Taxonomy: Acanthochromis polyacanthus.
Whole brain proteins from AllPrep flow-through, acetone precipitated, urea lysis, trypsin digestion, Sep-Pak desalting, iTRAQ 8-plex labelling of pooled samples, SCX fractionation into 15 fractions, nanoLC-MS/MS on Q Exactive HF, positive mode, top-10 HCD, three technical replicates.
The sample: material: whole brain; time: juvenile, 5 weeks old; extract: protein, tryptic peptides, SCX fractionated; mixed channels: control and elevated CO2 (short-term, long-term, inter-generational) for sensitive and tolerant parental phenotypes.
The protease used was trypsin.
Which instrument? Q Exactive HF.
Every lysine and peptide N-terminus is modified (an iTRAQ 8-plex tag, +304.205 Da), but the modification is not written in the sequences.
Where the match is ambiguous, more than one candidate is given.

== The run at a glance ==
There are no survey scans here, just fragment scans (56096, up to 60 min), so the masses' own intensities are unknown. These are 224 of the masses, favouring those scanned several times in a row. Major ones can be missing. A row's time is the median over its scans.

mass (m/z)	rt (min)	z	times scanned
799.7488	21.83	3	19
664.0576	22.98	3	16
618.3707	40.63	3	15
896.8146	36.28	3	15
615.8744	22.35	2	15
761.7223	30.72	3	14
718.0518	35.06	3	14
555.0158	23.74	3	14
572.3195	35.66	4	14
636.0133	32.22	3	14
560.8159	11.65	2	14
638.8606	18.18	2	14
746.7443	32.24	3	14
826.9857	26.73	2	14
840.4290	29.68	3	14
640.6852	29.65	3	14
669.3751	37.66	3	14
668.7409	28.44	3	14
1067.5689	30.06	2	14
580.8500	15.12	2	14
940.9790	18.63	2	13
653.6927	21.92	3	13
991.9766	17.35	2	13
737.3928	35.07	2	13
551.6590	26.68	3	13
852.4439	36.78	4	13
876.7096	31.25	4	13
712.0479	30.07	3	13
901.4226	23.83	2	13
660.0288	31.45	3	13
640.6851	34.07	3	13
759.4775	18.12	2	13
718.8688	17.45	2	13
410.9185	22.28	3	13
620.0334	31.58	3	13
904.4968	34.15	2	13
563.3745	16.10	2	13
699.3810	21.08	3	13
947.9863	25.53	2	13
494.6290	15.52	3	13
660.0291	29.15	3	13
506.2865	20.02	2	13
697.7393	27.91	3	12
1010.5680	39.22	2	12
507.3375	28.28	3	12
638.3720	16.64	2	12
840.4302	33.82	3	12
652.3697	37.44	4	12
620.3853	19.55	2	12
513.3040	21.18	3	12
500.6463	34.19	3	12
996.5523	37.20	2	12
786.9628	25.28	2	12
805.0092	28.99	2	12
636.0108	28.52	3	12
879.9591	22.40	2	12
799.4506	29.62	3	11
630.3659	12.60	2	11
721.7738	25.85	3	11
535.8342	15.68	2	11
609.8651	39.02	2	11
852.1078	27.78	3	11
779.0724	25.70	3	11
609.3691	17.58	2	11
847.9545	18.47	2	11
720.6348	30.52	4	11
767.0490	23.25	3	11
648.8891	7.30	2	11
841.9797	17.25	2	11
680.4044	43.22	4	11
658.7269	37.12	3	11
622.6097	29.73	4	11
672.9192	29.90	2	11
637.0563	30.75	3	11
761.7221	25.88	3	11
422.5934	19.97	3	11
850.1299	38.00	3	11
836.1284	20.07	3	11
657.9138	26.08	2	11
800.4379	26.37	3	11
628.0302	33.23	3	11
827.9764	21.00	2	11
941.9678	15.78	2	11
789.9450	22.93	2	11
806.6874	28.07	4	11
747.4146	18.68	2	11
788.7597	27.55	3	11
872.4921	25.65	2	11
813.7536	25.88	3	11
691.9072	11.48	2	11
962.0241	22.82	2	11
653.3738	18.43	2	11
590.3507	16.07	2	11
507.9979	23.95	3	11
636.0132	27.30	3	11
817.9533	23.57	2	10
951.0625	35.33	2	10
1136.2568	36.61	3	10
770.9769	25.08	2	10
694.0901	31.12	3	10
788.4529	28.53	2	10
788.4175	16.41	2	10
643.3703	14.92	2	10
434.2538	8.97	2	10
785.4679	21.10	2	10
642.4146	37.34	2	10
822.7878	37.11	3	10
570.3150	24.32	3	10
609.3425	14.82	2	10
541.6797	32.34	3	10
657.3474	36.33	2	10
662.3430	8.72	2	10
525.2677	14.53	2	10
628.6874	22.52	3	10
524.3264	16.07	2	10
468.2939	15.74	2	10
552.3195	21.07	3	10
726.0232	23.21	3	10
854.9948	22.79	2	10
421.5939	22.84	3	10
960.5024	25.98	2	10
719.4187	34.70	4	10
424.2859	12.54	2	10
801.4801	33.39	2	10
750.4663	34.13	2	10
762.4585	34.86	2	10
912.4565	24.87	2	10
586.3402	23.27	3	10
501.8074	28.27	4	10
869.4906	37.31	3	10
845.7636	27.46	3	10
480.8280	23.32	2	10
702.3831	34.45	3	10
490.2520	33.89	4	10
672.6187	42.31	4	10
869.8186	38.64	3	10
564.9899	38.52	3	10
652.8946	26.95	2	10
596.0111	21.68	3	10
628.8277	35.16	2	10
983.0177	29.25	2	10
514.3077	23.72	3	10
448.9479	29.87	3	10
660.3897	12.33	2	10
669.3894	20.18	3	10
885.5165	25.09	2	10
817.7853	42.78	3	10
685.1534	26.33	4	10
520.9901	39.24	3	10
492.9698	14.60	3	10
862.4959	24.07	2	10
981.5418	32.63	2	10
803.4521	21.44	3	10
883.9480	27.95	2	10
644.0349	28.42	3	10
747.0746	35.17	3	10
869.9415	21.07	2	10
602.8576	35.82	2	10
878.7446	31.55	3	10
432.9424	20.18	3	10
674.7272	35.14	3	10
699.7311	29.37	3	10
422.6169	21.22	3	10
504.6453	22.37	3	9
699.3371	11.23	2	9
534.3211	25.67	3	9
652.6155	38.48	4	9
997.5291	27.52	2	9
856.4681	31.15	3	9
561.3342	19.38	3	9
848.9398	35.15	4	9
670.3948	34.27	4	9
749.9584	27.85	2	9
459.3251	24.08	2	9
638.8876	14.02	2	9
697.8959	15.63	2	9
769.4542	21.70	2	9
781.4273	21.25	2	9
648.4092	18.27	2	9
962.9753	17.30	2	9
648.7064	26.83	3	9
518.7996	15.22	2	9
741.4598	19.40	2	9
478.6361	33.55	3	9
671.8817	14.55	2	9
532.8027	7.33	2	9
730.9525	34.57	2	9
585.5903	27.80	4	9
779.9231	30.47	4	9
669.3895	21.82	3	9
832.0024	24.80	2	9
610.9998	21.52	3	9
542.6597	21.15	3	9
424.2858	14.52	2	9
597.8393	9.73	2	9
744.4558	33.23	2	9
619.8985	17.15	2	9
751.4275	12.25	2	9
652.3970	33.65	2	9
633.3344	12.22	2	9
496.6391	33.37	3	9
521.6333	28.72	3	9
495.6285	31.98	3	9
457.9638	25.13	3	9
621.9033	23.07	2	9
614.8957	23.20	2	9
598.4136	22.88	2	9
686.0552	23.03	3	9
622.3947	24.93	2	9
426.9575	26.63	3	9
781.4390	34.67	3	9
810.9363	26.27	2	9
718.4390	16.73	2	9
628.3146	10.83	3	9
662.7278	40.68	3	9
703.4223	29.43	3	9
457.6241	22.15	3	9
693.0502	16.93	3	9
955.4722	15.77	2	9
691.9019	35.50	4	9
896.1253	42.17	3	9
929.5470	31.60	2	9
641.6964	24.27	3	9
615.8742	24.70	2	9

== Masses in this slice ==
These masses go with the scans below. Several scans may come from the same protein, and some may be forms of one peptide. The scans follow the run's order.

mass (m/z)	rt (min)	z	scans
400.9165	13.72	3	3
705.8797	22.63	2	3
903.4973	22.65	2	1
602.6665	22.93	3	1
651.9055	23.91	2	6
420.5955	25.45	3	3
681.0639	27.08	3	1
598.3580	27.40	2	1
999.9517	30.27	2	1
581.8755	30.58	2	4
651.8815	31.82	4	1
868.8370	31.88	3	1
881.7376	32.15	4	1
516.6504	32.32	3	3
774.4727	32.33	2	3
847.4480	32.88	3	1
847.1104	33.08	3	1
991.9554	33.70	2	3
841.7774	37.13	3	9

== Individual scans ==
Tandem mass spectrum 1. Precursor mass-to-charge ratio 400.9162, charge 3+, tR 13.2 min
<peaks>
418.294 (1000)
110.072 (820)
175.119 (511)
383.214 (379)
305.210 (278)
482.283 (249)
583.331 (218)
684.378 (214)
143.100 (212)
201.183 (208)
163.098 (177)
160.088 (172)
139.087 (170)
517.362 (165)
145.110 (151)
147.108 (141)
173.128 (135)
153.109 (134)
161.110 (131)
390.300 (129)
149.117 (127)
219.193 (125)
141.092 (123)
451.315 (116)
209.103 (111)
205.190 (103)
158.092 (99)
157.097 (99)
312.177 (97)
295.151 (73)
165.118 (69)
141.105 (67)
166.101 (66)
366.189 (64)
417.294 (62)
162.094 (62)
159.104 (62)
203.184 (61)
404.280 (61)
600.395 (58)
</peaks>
Putative IDs:
- LVTTVAHR (0.99)
From: Trifunctional enzyme subunit beta, mitochondrial (A0A3Q1GJ96)
Assignments: 110.072 = immonium H, 158.092 = y1-NH3, 175.119 = y1, 209.103 = internal-AH, 295.151 = y2-NH3, 305.210 = intact tag, 312.177 = y2, 366.189 = y3-NH3, 383.214 = y3, 390.300 = a1, 418.294 = b1, 482.283 = y4, 517.362 = b2, 583.331 = y5, 600.395 = b3-H2O, 684.378 = y6

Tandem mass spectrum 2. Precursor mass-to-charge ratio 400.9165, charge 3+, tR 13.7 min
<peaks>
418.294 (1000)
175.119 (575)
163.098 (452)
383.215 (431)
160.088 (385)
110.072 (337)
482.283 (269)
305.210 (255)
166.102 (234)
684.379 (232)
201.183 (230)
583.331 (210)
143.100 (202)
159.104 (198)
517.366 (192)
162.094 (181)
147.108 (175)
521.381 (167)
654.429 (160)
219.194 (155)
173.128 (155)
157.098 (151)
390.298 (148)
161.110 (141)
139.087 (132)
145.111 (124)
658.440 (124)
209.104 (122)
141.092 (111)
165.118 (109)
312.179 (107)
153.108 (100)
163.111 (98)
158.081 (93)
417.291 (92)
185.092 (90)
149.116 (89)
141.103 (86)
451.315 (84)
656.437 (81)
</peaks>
Same precursor as scan 1. The peaks in common include scan 1's b1, b2, y1, y2, y3, y4, y5 and y6.
Putative IDs:
- LVTTVAHR (0.99)
From: Trifunctional enzyme subunit beta, mitochondrial (A0A3Q1GJ96)
Assignments: 110.072 = immonium H, 175.119 = y1, 209.104 = internal-AH, 305.210 = intact tag, 312.179 = y2, 383.215 = y3, 390.298 = a1, 418.294 = b1, 482.283 = y4, 517.366 = b2, 583.331 = y5, 684.379 = y6

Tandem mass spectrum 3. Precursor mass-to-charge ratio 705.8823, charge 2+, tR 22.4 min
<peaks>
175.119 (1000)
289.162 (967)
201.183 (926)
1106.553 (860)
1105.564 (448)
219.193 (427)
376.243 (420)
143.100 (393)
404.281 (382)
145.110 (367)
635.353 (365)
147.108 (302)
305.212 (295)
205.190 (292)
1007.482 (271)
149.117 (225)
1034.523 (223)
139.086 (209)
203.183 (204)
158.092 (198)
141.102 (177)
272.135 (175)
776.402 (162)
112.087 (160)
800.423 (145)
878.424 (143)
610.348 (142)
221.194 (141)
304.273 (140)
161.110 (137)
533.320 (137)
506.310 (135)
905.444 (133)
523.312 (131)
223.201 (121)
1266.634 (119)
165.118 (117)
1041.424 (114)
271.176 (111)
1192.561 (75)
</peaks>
Putative IDs:
- VEQDEFALR (0.99)
From: Trifunctional enzyme subunit beta, mitochondrial (A0A3Q1GJ96)
Assignments: 112.087 = immonium R-NH3, 158.092 = y1-NH3, 175.119 = y1, 271.176 = y2-NH3, 305.212 = intact tag, 404.281 = b1, 506.310 = y4, 533.320 = b2, 635.353 = y5, 776.402 = b4, 878.424 = y7, 905.444 = b5, 1007.482 = y8, 1034.523 = b6-H2O, 1105.564 = b7-H2O

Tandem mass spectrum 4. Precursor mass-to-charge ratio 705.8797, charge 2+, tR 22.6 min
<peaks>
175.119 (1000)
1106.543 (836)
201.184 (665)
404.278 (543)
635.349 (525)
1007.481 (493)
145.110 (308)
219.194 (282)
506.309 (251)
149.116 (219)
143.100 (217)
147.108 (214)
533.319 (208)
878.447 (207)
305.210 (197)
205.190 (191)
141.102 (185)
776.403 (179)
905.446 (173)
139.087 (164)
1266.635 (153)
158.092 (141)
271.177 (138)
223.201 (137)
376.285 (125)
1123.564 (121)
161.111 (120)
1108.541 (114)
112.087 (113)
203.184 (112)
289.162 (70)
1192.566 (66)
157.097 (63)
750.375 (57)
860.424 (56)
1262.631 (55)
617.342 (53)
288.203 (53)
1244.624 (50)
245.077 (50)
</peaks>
Same precursor as scan 3 and at about the same time. Recurring here: scan 3's b1, b2, b4, b5, y1, y4, y5 and y8.
Putative IDs:
- VEQDEFALR (0.99)
From: Trifunctional enzyme subunit beta, mitochondrial (A0A3Q1GJ96)
Assignments: 112.087 = immonium R-NH3, 158.092 = y1-NH3, 175.119 = y1, 245.077 = internal-DE, 271.177 = y2-NH3, 288.203 = y2, 305.210 = intact tag, 376.285 = a1, 404.278 = b1, 506.309 = y4, 533.319 = b2, 617.342 = y5-H2O, 635.349 = y5, 750.375 = y6, 776.403 = b4, 860.424 = y7-H2O, 878.447 = y7, 905.446 = b5, 1007.481 = y8, 1106.543 = b7-NH3, 1123.564 = b7

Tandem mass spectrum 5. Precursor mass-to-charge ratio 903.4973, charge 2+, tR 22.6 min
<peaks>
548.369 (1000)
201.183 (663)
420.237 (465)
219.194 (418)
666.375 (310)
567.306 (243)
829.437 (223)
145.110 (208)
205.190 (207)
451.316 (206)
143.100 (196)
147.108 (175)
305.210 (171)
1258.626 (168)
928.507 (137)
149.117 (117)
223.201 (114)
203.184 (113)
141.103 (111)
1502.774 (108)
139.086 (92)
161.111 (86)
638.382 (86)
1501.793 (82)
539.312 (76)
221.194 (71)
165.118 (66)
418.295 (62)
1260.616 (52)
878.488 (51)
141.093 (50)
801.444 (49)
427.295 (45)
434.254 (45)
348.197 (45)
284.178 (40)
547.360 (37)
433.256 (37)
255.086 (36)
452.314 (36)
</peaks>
Putative IDs:
- DFVYVSQDPK (0.99)
From: Trifunctional enzyme subunit beta, mitochondrial (A0A3Q1GJ96)
Assignments: 305.210 = intact tag, 420.237 = b1, 451.316 = y1, 539.312 = a2, 548.369 = y2, 567.306 = b2, 638.382 = a3, 666.375 = b3, 801.444 = a4, 829.437 = b4, 878.488 = y5, 928.507 = b5, 1258.626 = b8

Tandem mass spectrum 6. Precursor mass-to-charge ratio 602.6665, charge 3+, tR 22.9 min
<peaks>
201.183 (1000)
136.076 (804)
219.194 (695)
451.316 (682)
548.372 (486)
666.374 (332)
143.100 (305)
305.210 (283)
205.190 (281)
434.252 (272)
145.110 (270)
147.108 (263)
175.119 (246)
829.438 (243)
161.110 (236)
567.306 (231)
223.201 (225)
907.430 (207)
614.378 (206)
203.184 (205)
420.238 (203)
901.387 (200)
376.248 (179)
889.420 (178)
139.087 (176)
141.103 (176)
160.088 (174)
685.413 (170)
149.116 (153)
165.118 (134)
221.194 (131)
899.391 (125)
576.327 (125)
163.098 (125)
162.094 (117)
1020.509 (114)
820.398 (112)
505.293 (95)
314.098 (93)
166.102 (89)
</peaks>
Same neutral mass as scan 5, in a different charge state and at about the same time. Shared peaks include scan 5's b1, b2, b3, b4, y1 and y2.
Putative IDs:
- DFVYVSQDPK (0.99)
From: Trifunctional enzyme subunit beta, mitochondrial (A0A3Q1GJ96)
Assignments: 136.076 = immonium Y, 305.210 = intact tag, 420.238 = b1, 451.316 = y1, 548.372 = y2, 567.306 = b2, 666.374 = b3, 829.438 = b4

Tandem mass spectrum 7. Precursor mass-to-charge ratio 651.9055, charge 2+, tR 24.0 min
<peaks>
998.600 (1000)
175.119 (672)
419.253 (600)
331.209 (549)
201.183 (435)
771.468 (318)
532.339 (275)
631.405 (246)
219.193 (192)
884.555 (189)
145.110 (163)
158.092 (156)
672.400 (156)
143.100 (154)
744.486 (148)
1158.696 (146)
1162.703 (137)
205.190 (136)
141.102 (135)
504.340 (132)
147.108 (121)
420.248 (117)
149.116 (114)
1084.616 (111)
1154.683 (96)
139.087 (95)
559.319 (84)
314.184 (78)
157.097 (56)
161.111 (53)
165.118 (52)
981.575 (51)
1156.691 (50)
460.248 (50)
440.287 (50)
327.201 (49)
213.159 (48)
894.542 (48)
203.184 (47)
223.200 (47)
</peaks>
Putative IDs:
- NIVLVEGVR (0.99)
From: Trifunctional enzyme subunit beta, mitochondrial (A0A3Q1GJ96)
Assignments: 157.097 = internal-GV, 158.092 = y1-NH3, 175.119 = y1, 213.159 = internal-IV, 314.184 = y3-NH3, 331.209 = y3, 419.253 = b1, 460.248 = y4, 504.340 = a2, 532.339 = b2, 559.319 = y5, 631.405 = b3, 672.400 = y6, 744.486 = b4, 771.468 = y7, 884.555 = y8

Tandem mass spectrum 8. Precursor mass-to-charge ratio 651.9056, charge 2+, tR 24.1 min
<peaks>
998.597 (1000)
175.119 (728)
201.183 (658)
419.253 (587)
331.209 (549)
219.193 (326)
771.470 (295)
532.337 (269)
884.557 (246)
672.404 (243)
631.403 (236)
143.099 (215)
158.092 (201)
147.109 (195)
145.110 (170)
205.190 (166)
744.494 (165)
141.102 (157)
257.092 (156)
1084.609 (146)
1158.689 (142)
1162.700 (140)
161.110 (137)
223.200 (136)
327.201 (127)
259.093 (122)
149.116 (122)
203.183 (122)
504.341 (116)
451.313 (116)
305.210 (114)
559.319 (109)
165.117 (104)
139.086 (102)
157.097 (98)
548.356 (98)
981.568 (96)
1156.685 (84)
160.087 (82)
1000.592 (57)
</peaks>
The same precursor as scan 7 and at about the same time. Shared peaks include scan 7's b3, b4, y1, y3, y5, y6, y7 and y8.
Putative IDs:
- NIVLVEGVR (0.99)
From: Trifunctional enzyme subunit beta, mitochondrial (A0A3Q1GJ96)
Assignments: 157.097 = internal-GV, 158.092 = y1-NH3, 175.119 = y1, 305.210 = intact tag, 331.209 = y3, 419.253 = b1, 504.341 = a2, 532.337 = b2, 559.319 = y5, 631.403 = b3, 672.404 = y6, 744.494 = b4, 771.470 = y7, 884.557 = y8

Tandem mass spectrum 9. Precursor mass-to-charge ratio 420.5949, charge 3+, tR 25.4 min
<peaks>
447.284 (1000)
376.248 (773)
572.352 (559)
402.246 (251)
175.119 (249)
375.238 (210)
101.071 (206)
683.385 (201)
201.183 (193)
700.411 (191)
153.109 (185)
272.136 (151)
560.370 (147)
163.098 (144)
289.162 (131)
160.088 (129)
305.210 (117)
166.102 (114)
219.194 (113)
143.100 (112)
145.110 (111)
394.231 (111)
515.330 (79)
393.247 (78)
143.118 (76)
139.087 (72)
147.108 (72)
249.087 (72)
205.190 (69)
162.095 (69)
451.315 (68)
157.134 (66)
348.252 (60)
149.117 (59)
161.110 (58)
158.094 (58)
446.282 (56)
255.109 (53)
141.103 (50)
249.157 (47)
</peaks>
Putative IDs:
- AALQGLLNR (0.99)
From: Trifunctional enzyme subunit beta, mitochondrial (A0A3Q1GJ96)
Assignments: 101.071 = immonium Q, 158.094 = y1-NH3, 175.119 = y1, 272.136 = y2-NH3, 289.162 = y2, 348.252 = a1, 376.248 = b1, 402.246 = y3, 447.284 = b2, 515.330 = y4, 560.370 = b3, 572.352 = y5, 683.385 = y6-NH3, 700.411 = y6

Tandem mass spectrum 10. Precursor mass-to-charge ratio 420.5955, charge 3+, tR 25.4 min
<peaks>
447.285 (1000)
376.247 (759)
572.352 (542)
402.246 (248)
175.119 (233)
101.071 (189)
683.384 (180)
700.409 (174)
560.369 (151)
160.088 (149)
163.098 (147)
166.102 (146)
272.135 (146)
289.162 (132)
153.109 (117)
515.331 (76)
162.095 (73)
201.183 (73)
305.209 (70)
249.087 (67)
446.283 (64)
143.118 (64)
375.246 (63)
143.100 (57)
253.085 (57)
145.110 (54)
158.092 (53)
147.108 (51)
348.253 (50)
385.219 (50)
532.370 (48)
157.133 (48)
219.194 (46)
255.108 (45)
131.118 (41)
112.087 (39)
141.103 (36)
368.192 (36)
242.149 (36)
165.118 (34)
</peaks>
Same precursor as scan 9 and at about the same time. The peaks in common include that scan's b2, b3, y1, y2, y3, y4, y5 and y6.
Putative IDs:
- AALQGLLNR (0.99)
From: Trifunctional enzyme subunit beta, mitochondrial (A0A3Q1GJ96)
Assignments: 101.071 = immonium Q, 112.087 = immonium R-NH3, 158.092 = y1-NH3, 175.119 = y1, 242.149 = internal-LQ, 272.135 = y2-NH3, 289.162 = y2, 348.253 = a1, 376.247 = b1, 385.219 = y3-NH3, 402.246 = y3, 447.285 = b2, 515.331 = y4, 532.370 = a3, 560.369 = b3, 572.352 = y5, 683.384 = y6-NH3, 700.409 = y6

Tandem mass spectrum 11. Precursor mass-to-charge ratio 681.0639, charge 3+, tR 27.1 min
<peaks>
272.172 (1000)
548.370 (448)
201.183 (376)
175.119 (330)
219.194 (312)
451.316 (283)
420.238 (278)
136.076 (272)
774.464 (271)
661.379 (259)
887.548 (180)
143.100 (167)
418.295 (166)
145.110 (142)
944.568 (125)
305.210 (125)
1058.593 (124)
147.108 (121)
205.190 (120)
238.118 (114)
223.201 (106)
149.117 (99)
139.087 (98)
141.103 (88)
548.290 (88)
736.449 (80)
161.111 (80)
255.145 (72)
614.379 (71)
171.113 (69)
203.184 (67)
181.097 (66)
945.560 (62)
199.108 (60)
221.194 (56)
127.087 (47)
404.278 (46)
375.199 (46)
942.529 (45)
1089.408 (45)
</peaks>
Putative IDs:
- DQLLLGPTYSTPK (0.99)
From: Trifunctional enzyme subunit beta, mitochondrial (A0A3Q1GJ96)
Assignments: 136.076 = immonium Y, 305.210 = intact tag, 420.238 = b1, 451.316 = y1, 548.290 = b2, 548.370 = y2, 661.379 = b3, 736.449 = y4, 774.464 = b4, 887.548 = b5, 944.568 = b6

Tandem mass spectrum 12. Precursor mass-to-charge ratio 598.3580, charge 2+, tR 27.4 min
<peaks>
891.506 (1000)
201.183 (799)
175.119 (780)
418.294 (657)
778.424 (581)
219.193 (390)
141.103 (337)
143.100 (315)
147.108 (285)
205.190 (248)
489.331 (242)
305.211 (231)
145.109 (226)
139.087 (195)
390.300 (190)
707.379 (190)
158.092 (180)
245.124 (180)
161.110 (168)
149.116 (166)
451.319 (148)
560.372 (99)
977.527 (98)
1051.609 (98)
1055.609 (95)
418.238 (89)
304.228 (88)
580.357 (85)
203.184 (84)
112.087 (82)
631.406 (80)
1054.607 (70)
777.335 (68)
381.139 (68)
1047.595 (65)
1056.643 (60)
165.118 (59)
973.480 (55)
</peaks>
Putative IDs:
- LAAAFGVSR (0.99)
From: Trifunctional enzyme subunit beta, mitochondrial (A0A3Q1GJ96)
Assignments: 112.087 = immonium R-NH3, 158.092 = y1-NH3, 175.119 = y1, 245.124 = y2-NH3, 305.211 = intact tag, 390.300 = a1, 418.238 = y4, 418.294 = b1, 489.331 = b2, 560.372 = b3, 631.406 = b4, 707.379 = y7, 778.424 = y8

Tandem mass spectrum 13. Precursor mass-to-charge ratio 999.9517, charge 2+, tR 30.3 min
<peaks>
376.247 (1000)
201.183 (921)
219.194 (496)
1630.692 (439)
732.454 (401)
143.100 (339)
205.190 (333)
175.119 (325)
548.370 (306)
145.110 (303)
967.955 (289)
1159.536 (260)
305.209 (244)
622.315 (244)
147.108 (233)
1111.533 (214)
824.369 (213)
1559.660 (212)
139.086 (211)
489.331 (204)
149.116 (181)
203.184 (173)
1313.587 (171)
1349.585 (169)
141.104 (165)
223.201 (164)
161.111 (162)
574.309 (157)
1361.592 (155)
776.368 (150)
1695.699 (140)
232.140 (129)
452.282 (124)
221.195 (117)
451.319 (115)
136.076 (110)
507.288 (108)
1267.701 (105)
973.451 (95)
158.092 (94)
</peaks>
Putative IDs:
- AM(ox)DSDWFAQTYMGR (0.55)
- AMDSDWFAQTYM(ox)GR (0.30)
- AMDSDW(ox)FAQTYMGR (0.05)
The site of the modification is ambiguous.
From: Trifunctional enzyme subunit beta, mitochondrial (A0A3Q1GJ96)
Assignments (best match): 136.076 = immonium Y, 158.092 = y1-NH3, 175.119 = y1, 232.140 = y2, 376.247 = b1, 574.309 = b3-CH4SO, 776.368 = b5-CH4SO, 967.955 = p-CH4SO++, 973.451 = y8, 1159.536 = y9, 1361.592 = y11, 1559.660 = y13-CH4SO

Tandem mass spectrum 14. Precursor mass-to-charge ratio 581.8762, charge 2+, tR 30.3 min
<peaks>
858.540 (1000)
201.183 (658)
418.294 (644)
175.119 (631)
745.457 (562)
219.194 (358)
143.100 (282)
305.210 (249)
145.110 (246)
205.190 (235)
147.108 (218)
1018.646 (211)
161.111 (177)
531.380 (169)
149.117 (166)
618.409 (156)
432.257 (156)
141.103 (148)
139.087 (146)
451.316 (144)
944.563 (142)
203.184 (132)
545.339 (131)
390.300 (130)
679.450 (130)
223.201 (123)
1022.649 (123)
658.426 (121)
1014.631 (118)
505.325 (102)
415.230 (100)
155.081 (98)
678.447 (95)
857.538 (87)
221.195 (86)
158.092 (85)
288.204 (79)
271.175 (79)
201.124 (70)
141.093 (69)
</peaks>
Putative IDs:
- LSLIGSIR (0.99)
From: Trifunctional enzyme subunit beta, mitochondrial (A0A3Q1GJ96)
Assignments: 158.092 = y1-NH3, 175.119 = y1, 271.175 = y2-NH3, 288.204 = y2, 305.210 = intact tag, 390.300 = a1, 415.230 = y4-NH3, 418.294 = b1, 432.257 = y4, 505.325 = b2, 545.339 = y5, 618.409 = b3, 658.426 = y6, 745.457 = y7, 857.538 = b6-H2O

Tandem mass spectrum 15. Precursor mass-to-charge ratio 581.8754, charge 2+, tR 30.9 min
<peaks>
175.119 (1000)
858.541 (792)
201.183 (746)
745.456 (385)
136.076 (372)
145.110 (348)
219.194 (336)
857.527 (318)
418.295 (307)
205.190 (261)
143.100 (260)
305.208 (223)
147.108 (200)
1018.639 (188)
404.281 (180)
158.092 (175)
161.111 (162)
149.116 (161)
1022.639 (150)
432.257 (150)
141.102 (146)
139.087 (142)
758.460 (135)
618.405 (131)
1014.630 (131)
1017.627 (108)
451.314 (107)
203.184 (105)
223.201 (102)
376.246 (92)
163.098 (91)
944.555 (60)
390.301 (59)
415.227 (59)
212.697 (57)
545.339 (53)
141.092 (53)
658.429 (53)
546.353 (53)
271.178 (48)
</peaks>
Same precursor as scan 14. Recurring here: scan 14's b1, b3, y1, y4, y5, y6 and y7.
Putative IDs:
- LSLIGSIR (0.99)
From: Trifunctional enzyme subunit beta, mitochondrial (A0A3Q1GJ96)
Assignments: 158.092 = y1-NH3, 175.119 = y1, 271.178 = y2-NH3, 390.301 = a1, 415.227 = y4-NH3, 418.295 = b1, 432.257 = y4, 545.339 = y5, 618.405 = b3, 658.429 = y6, 745.456 = y7

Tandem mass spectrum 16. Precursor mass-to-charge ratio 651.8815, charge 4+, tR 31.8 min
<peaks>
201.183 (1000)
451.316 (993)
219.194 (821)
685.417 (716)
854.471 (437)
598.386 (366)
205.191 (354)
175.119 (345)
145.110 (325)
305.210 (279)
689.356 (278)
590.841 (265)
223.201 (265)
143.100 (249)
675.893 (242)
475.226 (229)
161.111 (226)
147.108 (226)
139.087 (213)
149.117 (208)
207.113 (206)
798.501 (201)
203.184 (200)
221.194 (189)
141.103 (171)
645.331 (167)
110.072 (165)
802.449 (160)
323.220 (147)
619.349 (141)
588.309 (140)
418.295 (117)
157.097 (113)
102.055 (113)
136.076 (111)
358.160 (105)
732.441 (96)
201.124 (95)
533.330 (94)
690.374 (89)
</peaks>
Putative IDs:
- KAQEN(deam)GLLEDVISFK (0.98)
From: Trifunctional enzyme subunit beta, mitochondrial (A0A3Q1GJ96)
Assignments: 102.055 = immonium E, 305.210 = intact tag, 358.160 = internal-LED, 451.316 = y1, 533.330 = b4++, 590.841 = b5++, 598.386 = y2, 619.349 = b6++, 675.893 = b7++, 685.417 = y3, 732.441 = b8++, 798.501 = y4, 854.471 = b10++

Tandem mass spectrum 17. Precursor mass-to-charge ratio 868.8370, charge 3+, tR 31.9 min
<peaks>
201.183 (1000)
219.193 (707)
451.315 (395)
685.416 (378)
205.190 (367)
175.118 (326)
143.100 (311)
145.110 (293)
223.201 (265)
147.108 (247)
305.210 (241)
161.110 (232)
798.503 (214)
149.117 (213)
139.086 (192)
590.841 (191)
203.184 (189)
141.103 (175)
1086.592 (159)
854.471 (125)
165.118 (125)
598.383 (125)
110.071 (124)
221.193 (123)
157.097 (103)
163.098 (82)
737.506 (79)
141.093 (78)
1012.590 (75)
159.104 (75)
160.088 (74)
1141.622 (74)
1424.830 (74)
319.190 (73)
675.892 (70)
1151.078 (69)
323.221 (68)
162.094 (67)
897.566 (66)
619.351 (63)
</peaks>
The same neutral mass as scan 16, in a different charge state and at about the same time. Shared peaks include scan 16's b5++, b6++, b7++, b10++, y1, y2, y3 and y4.
Putative IDs:
- KAQEN(deam)GLLEDVISFK (0.90)
From: Trifunctional enzyme subunit beta, mitochondrial (A0A3Q1GJ96)
Assignments: 305.210 = intact tag, 451.315 = y1, 590.841 = b5++, 598.383 = y2, 619.351 = b6++, 675.892 = b7++, 685.416 = y3, 737.506 = b1, 798.503 = y4, 854.471 = b10++, 897.566 = y5, 1012.590 = y6, 1141.622 = y7, 1424.830 = y10

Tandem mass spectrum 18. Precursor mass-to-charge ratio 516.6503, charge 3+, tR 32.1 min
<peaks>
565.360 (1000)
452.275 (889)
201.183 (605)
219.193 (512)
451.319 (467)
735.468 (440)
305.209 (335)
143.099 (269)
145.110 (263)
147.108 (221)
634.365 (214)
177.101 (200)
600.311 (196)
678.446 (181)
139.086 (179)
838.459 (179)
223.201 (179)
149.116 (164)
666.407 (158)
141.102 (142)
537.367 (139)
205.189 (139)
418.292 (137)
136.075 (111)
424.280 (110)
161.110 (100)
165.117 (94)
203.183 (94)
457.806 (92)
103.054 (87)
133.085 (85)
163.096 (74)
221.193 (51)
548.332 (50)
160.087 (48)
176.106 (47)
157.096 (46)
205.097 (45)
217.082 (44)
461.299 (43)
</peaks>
Putative IDs:
- FLLGFTNK (0.99)
From: Translocon-associated protein subunit alpha (A0A3Q1FVY1)
Assignments: 177.101 = internal-GF-CO, 205.097 = internal-GF, 305.209 = intact tag, 424.280 = a1, 451.319 = y1, 452.275 = b1, 537.367 = a2, 548.332 = y2-NH3, 565.360 = b2, 666.407 = y3, 678.446 = b3, 735.468 = b4

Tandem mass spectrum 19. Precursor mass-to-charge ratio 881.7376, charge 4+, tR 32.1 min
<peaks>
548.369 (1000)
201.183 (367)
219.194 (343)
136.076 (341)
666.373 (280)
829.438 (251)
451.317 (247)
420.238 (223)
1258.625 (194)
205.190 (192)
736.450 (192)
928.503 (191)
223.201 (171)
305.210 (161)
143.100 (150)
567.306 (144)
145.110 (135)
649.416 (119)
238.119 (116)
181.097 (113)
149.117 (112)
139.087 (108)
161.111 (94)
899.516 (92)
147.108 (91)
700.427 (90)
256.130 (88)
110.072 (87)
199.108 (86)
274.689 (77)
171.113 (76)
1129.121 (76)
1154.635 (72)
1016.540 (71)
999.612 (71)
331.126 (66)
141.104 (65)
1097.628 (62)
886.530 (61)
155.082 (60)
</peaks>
Against scan 11, the neutral mass is about 1482.75 Da heavier. The peaks in common include that scan's b1, y1, y2 and y4.
Putative IDs:
- DFVYVSQDPKDQLLLGPTYSTPK (0.99)
From: Trifunctional enzyme subunit beta, mitochondrial (A0A3Q1GJ96)
Assignments: 136.076 = immonium Y, 155.082 = internal-GP, 171.113 = internal-LG, 181.097 = internal-PT-H2O, 199.108 = internal-PT, 238.119 = internal-GPT-H2O, 256.130 = internal-GPT, 274.689 = y2++, 305.210 = intact tag, 331.126 = internal-SQD, 420.238 = b1, 451.317 = y1, 548.369 = y2, 567.306 = b2, 649.416 = y3, 666.373 = b3, 736.450 = y4, 829.438 = b4, 886.530 = internal-PKDQL, 899.516 = y5, 928.503 = b5, 999.612 = internal-PKDQLL, 1129.121 = b14++, 1154.635 = y8, 1258.625 = b8

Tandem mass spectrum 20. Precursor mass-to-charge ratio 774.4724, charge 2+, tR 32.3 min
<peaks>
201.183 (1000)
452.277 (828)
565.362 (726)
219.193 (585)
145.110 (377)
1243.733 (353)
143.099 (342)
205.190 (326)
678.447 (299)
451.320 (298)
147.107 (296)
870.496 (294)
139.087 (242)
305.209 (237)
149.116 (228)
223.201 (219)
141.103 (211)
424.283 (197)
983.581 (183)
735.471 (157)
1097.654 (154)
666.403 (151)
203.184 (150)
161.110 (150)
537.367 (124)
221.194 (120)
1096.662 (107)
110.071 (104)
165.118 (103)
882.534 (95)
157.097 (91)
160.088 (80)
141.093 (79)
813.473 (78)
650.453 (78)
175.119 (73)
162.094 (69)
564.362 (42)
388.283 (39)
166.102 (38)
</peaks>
Same neutral mass as scan 18, at another charge and at about the same time. The peaks in common include scan 18's b1, b2, b3, b4, y1 and y3.
Putative IDs:
- FLLGFTNK (0.99)
From: Translocon-associated protein subunit alpha (A0A3Q1FVY1)
Assignments: 305.209 = intact tag, 424.283 = a1, 451.320 = y1, 452.277 = b1, 537.367 = a2, 565.362 = b2, 650.453 = a3, 666.403 = y3, 678.447 = b3, 735.471 = b4, 813.473 = y4, 870.496 = y5, 882.534 = b5, 983.581 = b6, 1096.662 = y7

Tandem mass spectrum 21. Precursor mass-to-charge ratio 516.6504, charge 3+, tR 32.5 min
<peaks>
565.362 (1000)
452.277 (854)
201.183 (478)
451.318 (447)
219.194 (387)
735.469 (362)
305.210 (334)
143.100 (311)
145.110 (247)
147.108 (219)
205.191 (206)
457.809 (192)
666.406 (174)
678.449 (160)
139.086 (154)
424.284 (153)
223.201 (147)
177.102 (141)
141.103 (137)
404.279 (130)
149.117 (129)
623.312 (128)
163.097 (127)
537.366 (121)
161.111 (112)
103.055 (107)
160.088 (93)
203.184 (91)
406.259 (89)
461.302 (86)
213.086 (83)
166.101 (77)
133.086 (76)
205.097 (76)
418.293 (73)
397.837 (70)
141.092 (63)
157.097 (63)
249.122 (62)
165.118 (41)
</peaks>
Same precursor as scan 18 and at about the same time. Shared peaks include that scan's b1, b2, b3, b4, y1 and y3.
Putative IDs:
- FLLGFTNK (0.99)
From: Translocon-associated protein subunit alpha (A0A3Q1FVY1)
Assignments: 177.102 = internal-GF-CO, 205.097 = internal-GF, 249.122 = internal-FT, 305.210 = intact tag, 424.284 = a1, 451.318 = y1, 452.277 = b1, 537.366 = a2, 565.362 = b2, 666.406 = y3, 678.449 = b3, 735.469 = b4

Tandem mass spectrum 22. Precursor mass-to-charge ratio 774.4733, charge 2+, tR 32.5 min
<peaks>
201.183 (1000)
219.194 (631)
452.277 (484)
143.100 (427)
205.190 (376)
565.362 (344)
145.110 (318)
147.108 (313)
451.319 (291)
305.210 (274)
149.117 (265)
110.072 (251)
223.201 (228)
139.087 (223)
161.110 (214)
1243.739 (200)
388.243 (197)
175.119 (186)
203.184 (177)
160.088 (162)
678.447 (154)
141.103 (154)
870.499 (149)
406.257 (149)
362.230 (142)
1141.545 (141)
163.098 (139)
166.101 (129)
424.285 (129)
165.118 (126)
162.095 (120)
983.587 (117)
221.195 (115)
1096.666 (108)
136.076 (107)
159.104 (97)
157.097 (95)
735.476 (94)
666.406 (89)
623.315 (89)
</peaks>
The same precursor as scan 20 and at about the same time. Recurring here: that scan's b2, b3, b4, b6, y1, y3, y5 and y7.
Putative IDs:
- FLLGFTNK (0.99)
From: Translocon-associated protein subunit alpha (A0A3Q1FVY1)
Assignments: 305.210 = intact tag, 424.285 = a1, 451.319 = y1, 452.277 = b1, 565.362 = b2, 666.406 = y3, 678.447 = b3, 735.476 = b4, 870.499 = y5, 983.587 = b6, 1096.666 = y7

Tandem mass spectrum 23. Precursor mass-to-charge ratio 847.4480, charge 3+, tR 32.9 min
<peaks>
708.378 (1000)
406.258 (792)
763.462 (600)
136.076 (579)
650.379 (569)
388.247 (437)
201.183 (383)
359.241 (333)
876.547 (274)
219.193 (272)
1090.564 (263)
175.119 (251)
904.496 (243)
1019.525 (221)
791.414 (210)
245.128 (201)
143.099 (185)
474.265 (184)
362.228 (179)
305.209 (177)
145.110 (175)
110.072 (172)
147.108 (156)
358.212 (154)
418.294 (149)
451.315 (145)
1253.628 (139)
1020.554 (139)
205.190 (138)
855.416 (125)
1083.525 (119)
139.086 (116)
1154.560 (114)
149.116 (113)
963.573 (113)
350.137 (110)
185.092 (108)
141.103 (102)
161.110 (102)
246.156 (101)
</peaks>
Putative IDs:
- TPFLLSGTTYADLM(ox)PHDLAR via the M+1 peak (0.99)
From: Trifunctional enzyme subunit beta, mitochondrial (A0A3Q1GJ96)
Assignments: 110.072 = immonium H, 136.076 = immonium Y, 175.119 = y1, 245.128 = internal-PF, 246.156 = y2, 350.137 = internal-YAD, 358.212 = internal-PFL, 359.241 = y3, 406.258 = b1, 474.265 = y4, 650.379 = b3, 708.378 = y6, 763.462 = b4, 791.414 = y7-CH4SO, 855.416 = y7, 876.547 = b5, 904.496 = y8-CH4SO, 963.573 = b6, 1019.525 = y9-CH4SO, 1083.525 = y9, 1090.564 = y10-CH4SO, 1154.560 = y10, 1253.628 = y11-CH4SO

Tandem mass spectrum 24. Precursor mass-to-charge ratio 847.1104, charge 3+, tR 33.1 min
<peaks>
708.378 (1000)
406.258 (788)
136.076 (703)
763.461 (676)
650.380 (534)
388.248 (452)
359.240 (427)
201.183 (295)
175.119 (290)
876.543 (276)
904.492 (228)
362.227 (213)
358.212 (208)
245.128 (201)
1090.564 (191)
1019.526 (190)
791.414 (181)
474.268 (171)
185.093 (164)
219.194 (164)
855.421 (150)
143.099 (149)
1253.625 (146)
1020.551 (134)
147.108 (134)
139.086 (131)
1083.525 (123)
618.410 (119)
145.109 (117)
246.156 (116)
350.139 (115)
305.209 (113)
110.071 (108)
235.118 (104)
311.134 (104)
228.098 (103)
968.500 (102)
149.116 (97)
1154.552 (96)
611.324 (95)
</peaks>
Putative IDs:
- TPFLLSGTTYADLM(ox)PHDLAR (0.99)
From: Trifunctional enzyme subunit beta, mitochondrial (A0A3Q1GJ96)
Assignments: 110.071 = immonium H, 136.076 = immonium Y, 175.119 = y1, 235.118 = internal-PH, 245.128 = internal-PF, 246.156 = y2, 358.212 = internal-PFL, 359.240 = y3, 406.258 = b1, 474.268 = y4, 611.324 = y5, 650.380 = b3, 708.378 = y6, 763.461 = b4, 791.414 = y7-CH4SO, 855.421 = y7, 876.543 = b5, 968.500 = y8, 1019.526 = y9-CH4SO, 1083.525 = y9, 1090.564 = y10-CH4SO, 1154.552 = y10, 1253.625 = y11-CH4SO

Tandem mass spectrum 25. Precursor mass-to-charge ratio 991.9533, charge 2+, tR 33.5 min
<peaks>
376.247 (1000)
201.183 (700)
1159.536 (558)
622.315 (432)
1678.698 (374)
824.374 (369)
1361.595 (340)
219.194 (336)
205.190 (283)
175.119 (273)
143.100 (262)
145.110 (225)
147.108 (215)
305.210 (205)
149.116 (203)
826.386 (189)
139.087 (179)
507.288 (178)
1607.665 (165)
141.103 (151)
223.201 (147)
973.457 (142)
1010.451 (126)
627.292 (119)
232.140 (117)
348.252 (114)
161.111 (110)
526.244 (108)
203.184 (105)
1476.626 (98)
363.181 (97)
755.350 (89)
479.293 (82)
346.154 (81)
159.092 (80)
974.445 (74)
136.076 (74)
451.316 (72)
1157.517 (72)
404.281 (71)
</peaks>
Putative IDs:
- AMDSDWFAQTYMGR (0.99)
From: Trifunctional enzyme subunit beta, mitochondrial (A0A3Q1GJ96)
Assignments: 136.076 = immonium Y, 159.092 = immonium W, 175.119 = y1, 232.140 = y2, 305.210 = intact tag, 346.154 = y3-NH3, 348.252 = a1, 363.181 = y3, 376.247 = b1, 479.293 = a2, 507.288 = b2, 526.244 = y4, 622.315 = b3, 627.292 = y5, 755.350 = y6, 824.374 = b5, 826.386 = y7, 973.457 = y8, 1010.451 = b6, 1157.517 = b7, 1159.536 = y9, 1361.595 = y11, 1476.626 = y12, 1607.665 = y13

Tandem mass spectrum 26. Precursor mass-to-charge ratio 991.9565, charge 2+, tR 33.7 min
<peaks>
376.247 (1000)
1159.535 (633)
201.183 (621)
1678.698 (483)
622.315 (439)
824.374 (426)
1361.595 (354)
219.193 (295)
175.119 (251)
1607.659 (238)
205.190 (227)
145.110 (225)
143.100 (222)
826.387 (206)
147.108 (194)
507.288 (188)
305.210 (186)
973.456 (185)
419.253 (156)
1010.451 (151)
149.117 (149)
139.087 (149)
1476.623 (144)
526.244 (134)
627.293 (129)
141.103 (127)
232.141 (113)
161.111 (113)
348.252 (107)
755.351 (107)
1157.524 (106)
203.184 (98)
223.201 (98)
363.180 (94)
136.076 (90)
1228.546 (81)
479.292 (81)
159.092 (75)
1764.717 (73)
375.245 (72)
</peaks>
The same precursor as scan 25 and at about the same time. Shared peaks include scan 25's y5, y6, y7, y8, y9, y11, y12 and y13.
Putative IDs:
- AMDSDWFAQTYMGR (0.99)
From: Trifunctional enzyme subunit beta, mitochondrial (A0A3Q1GJ96)
Assignments: 136.076 = immonium Y, 159.092 = immonium W, 175.119 = y1, 232.141 = y2, 348.252 = a1, 363.180 = y3, 376.247 = b1, 479.292 = a2, 507.288 = b2, 526.244 = y4, 622.315 = b3, 627.293 = y5, 755.351 = y6, 824.374 = b5, 826.387 = y7, 973.456 = y8, 1010.451 = b6, 1157.524 = b7, 1159.535 = y9, 1361.595 = y11, 1476.623 = y12, 1607.659 = y13

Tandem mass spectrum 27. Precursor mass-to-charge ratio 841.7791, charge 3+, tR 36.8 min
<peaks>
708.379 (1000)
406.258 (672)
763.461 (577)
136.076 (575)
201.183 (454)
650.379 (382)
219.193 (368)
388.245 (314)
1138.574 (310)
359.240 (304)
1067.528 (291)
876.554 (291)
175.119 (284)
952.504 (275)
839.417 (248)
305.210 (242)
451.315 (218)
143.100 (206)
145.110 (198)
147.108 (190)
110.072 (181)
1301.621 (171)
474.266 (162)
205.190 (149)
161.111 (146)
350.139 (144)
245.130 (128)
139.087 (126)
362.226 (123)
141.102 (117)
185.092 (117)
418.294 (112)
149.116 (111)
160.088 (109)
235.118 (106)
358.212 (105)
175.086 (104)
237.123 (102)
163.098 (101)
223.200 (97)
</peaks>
Compared with scan 24, the neutral mass is about 15.99 Da lighter. The peaks in common include that scan's b1, b3, b4, b5, y1, y3, y4 and y6. Shifted by that mass: scan 24's y7 to 839.417, y8 to 952.504, y9 to 1067.528, y10 to 1138.574.
Putative IDs:
- TPFLLSGTTYADLMPHDLAR (0.99)
From: Trifunctional enzyme subunit beta, mitochondrial (A0A3Q1GJ96)
Assignments: 110.072 = immonium H, 136.076 = immonium Y, 175.119 = y1, 235.118 = internal-PH, 245.130 = internal-PF, 305.210 = intact tag, 358.212 = internal-PFL, 359.240 = y3, 406.258 = b1, 474.266 = y4, 650.379 = b3, 708.379 = y6, 763.461 = b4, 839.417 = y7, 876.554 = b5, 952.504 = y8, 1067.528 = y9, 1138.574 = y10, 1301.621 = y11

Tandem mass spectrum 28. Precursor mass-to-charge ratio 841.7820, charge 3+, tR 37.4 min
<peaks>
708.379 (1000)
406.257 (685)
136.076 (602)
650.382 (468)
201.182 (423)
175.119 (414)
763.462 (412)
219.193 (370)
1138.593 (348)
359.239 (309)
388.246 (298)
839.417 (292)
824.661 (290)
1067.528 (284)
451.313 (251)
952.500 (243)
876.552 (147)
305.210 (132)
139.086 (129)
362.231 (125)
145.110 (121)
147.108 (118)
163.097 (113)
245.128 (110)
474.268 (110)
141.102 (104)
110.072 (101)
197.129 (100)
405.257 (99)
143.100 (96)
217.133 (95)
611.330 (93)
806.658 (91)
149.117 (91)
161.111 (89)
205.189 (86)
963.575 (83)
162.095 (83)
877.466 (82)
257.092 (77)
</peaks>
The same precursor as scan 27. Recurring here: scan 27's b5, y1, y3, y4, y6, y7, y8 and y9.
Putative IDs:
- TPFLLSGTTYADLMPHDLAR (0.99)
From: Trifunctional enzyme subunit beta, mitochondrial (A0A3Q1GJ96)
Assignments: 110.072 = immonium H, 136.076 = immonium Y, 175.119 = y1, 217.133 = internal-PF-CO, 245.128 = internal-PF, 305.210 = intact tag, 359.239 = y3, 406.257 = b1, 474.268 = y4, 611.330 = y5, 650.382 = b3, 708.379 = y6, 763.462 = b4, 839.417 = y7, 876.552 = b5, 952.500 = y8, 963.575 = b6, 1067.528 = y9

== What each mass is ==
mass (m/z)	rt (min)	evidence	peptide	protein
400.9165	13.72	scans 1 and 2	LVTTVAHR	Trifunctional enzyme subunit beta, mitochondrial (A0A3Q1GJ96)
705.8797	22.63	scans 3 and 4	VEQDEFALR	Trifunctional enzyme subunit beta, mitochondrial (A0A3Q1GJ96)
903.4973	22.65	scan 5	DFVYVSQDPK	Trifunctional enzyme subunit beta, mitochondrial (A0A3Q1GJ96)
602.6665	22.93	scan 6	DFVYVSQDPK	Trifunctional enzyme subunit beta, mitochondrial (A0A3Q1GJ96)
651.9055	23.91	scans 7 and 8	NIVLVEGVR	Trifunctional enzyme subunit beta, mitochondrial (A0A3Q1GJ96)
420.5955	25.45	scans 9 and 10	AALQGLLNR	Trifunctional enzyme subunit beta, mitochondrial (A0A3Q1GJ96)
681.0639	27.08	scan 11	DQLLLGPTYSTPK	Trifunctional enzyme subunit beta, mitochondrial (A0A3Q1GJ96)
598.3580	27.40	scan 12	LAAAFGVSR	Trifunctional enzyme subunit beta, mitochondrial (A0A3Q1GJ96)
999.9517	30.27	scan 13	AM(ox)DSDWFAQTYMGR (site uncertain)	Trifunctional enzyme subunit beta, mitochondrial (A0A3Q1GJ96)
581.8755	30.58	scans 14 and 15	LSLIGSIR	Trifunctional enzyme subunit beta, mitochondrial (A0A3Q1GJ96)
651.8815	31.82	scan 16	KAQEN(deam)GLLEDVISFK	Trifunctional enzyme subunit beta, mitochondrial (A0A3Q1GJ96)
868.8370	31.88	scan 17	KAQEN(deam)GLLEDVISFK	Trifunctional enzyme subunit beta, mitochondrial (A0A3Q1GJ96)
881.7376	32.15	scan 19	DFVYVSQDPKDQLLLGPTYSTPK	Trifunctional enzyme subunit beta, mitochondrial (A0A3Q1GJ96)
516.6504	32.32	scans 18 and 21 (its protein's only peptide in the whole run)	FLLGFTNK	Translocon-associated protein subunit alpha (A0A3Q1FVY1) (rests on one peptide)
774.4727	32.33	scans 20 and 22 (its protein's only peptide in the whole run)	FLLGFTNK	Translocon-associated protein subunit alpha (A0A3Q1FVY1) (rests on one peptide)
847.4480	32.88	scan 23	TPFLLSGTTYADLM(ox)PHDLAR via the M+1 peak	Trifunctional enzyme subunit beta, mitochondrial (A0A3Q1GJ96)
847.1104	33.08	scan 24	TPFLLSGTTYADLM(ox)PHDLAR	Trifunctional enzyme subunit beta, mitochondrial (A0A3Q1GJ96)
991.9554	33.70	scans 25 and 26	AMDSDWFAQTYMGR	Trifunctional enzyme subunit beta, mitochondrial (A0A3Q1GJ96)
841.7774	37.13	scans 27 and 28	TPFLLSGTTYADLMPHDLAR	Trifunctional enzyme subunit beta, mitochondrial (A0A3Q1GJ96)

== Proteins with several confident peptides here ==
- Scans 1, 2, 3, 4, 5, 6, 7, 8, 9, 10, 11, 12, 13, 14, 15, 16, 17, 19, 23, 24, 25, 26, 27 and 28: 12 peptides of Trifunctional enzyme subunit beta, mitochondrial (A0A3Q1GJ96). These scans cover residues 52-89, 195-202, 229-246, 253-267, 338-360, 391-404 and 436-443 of its 473 residues.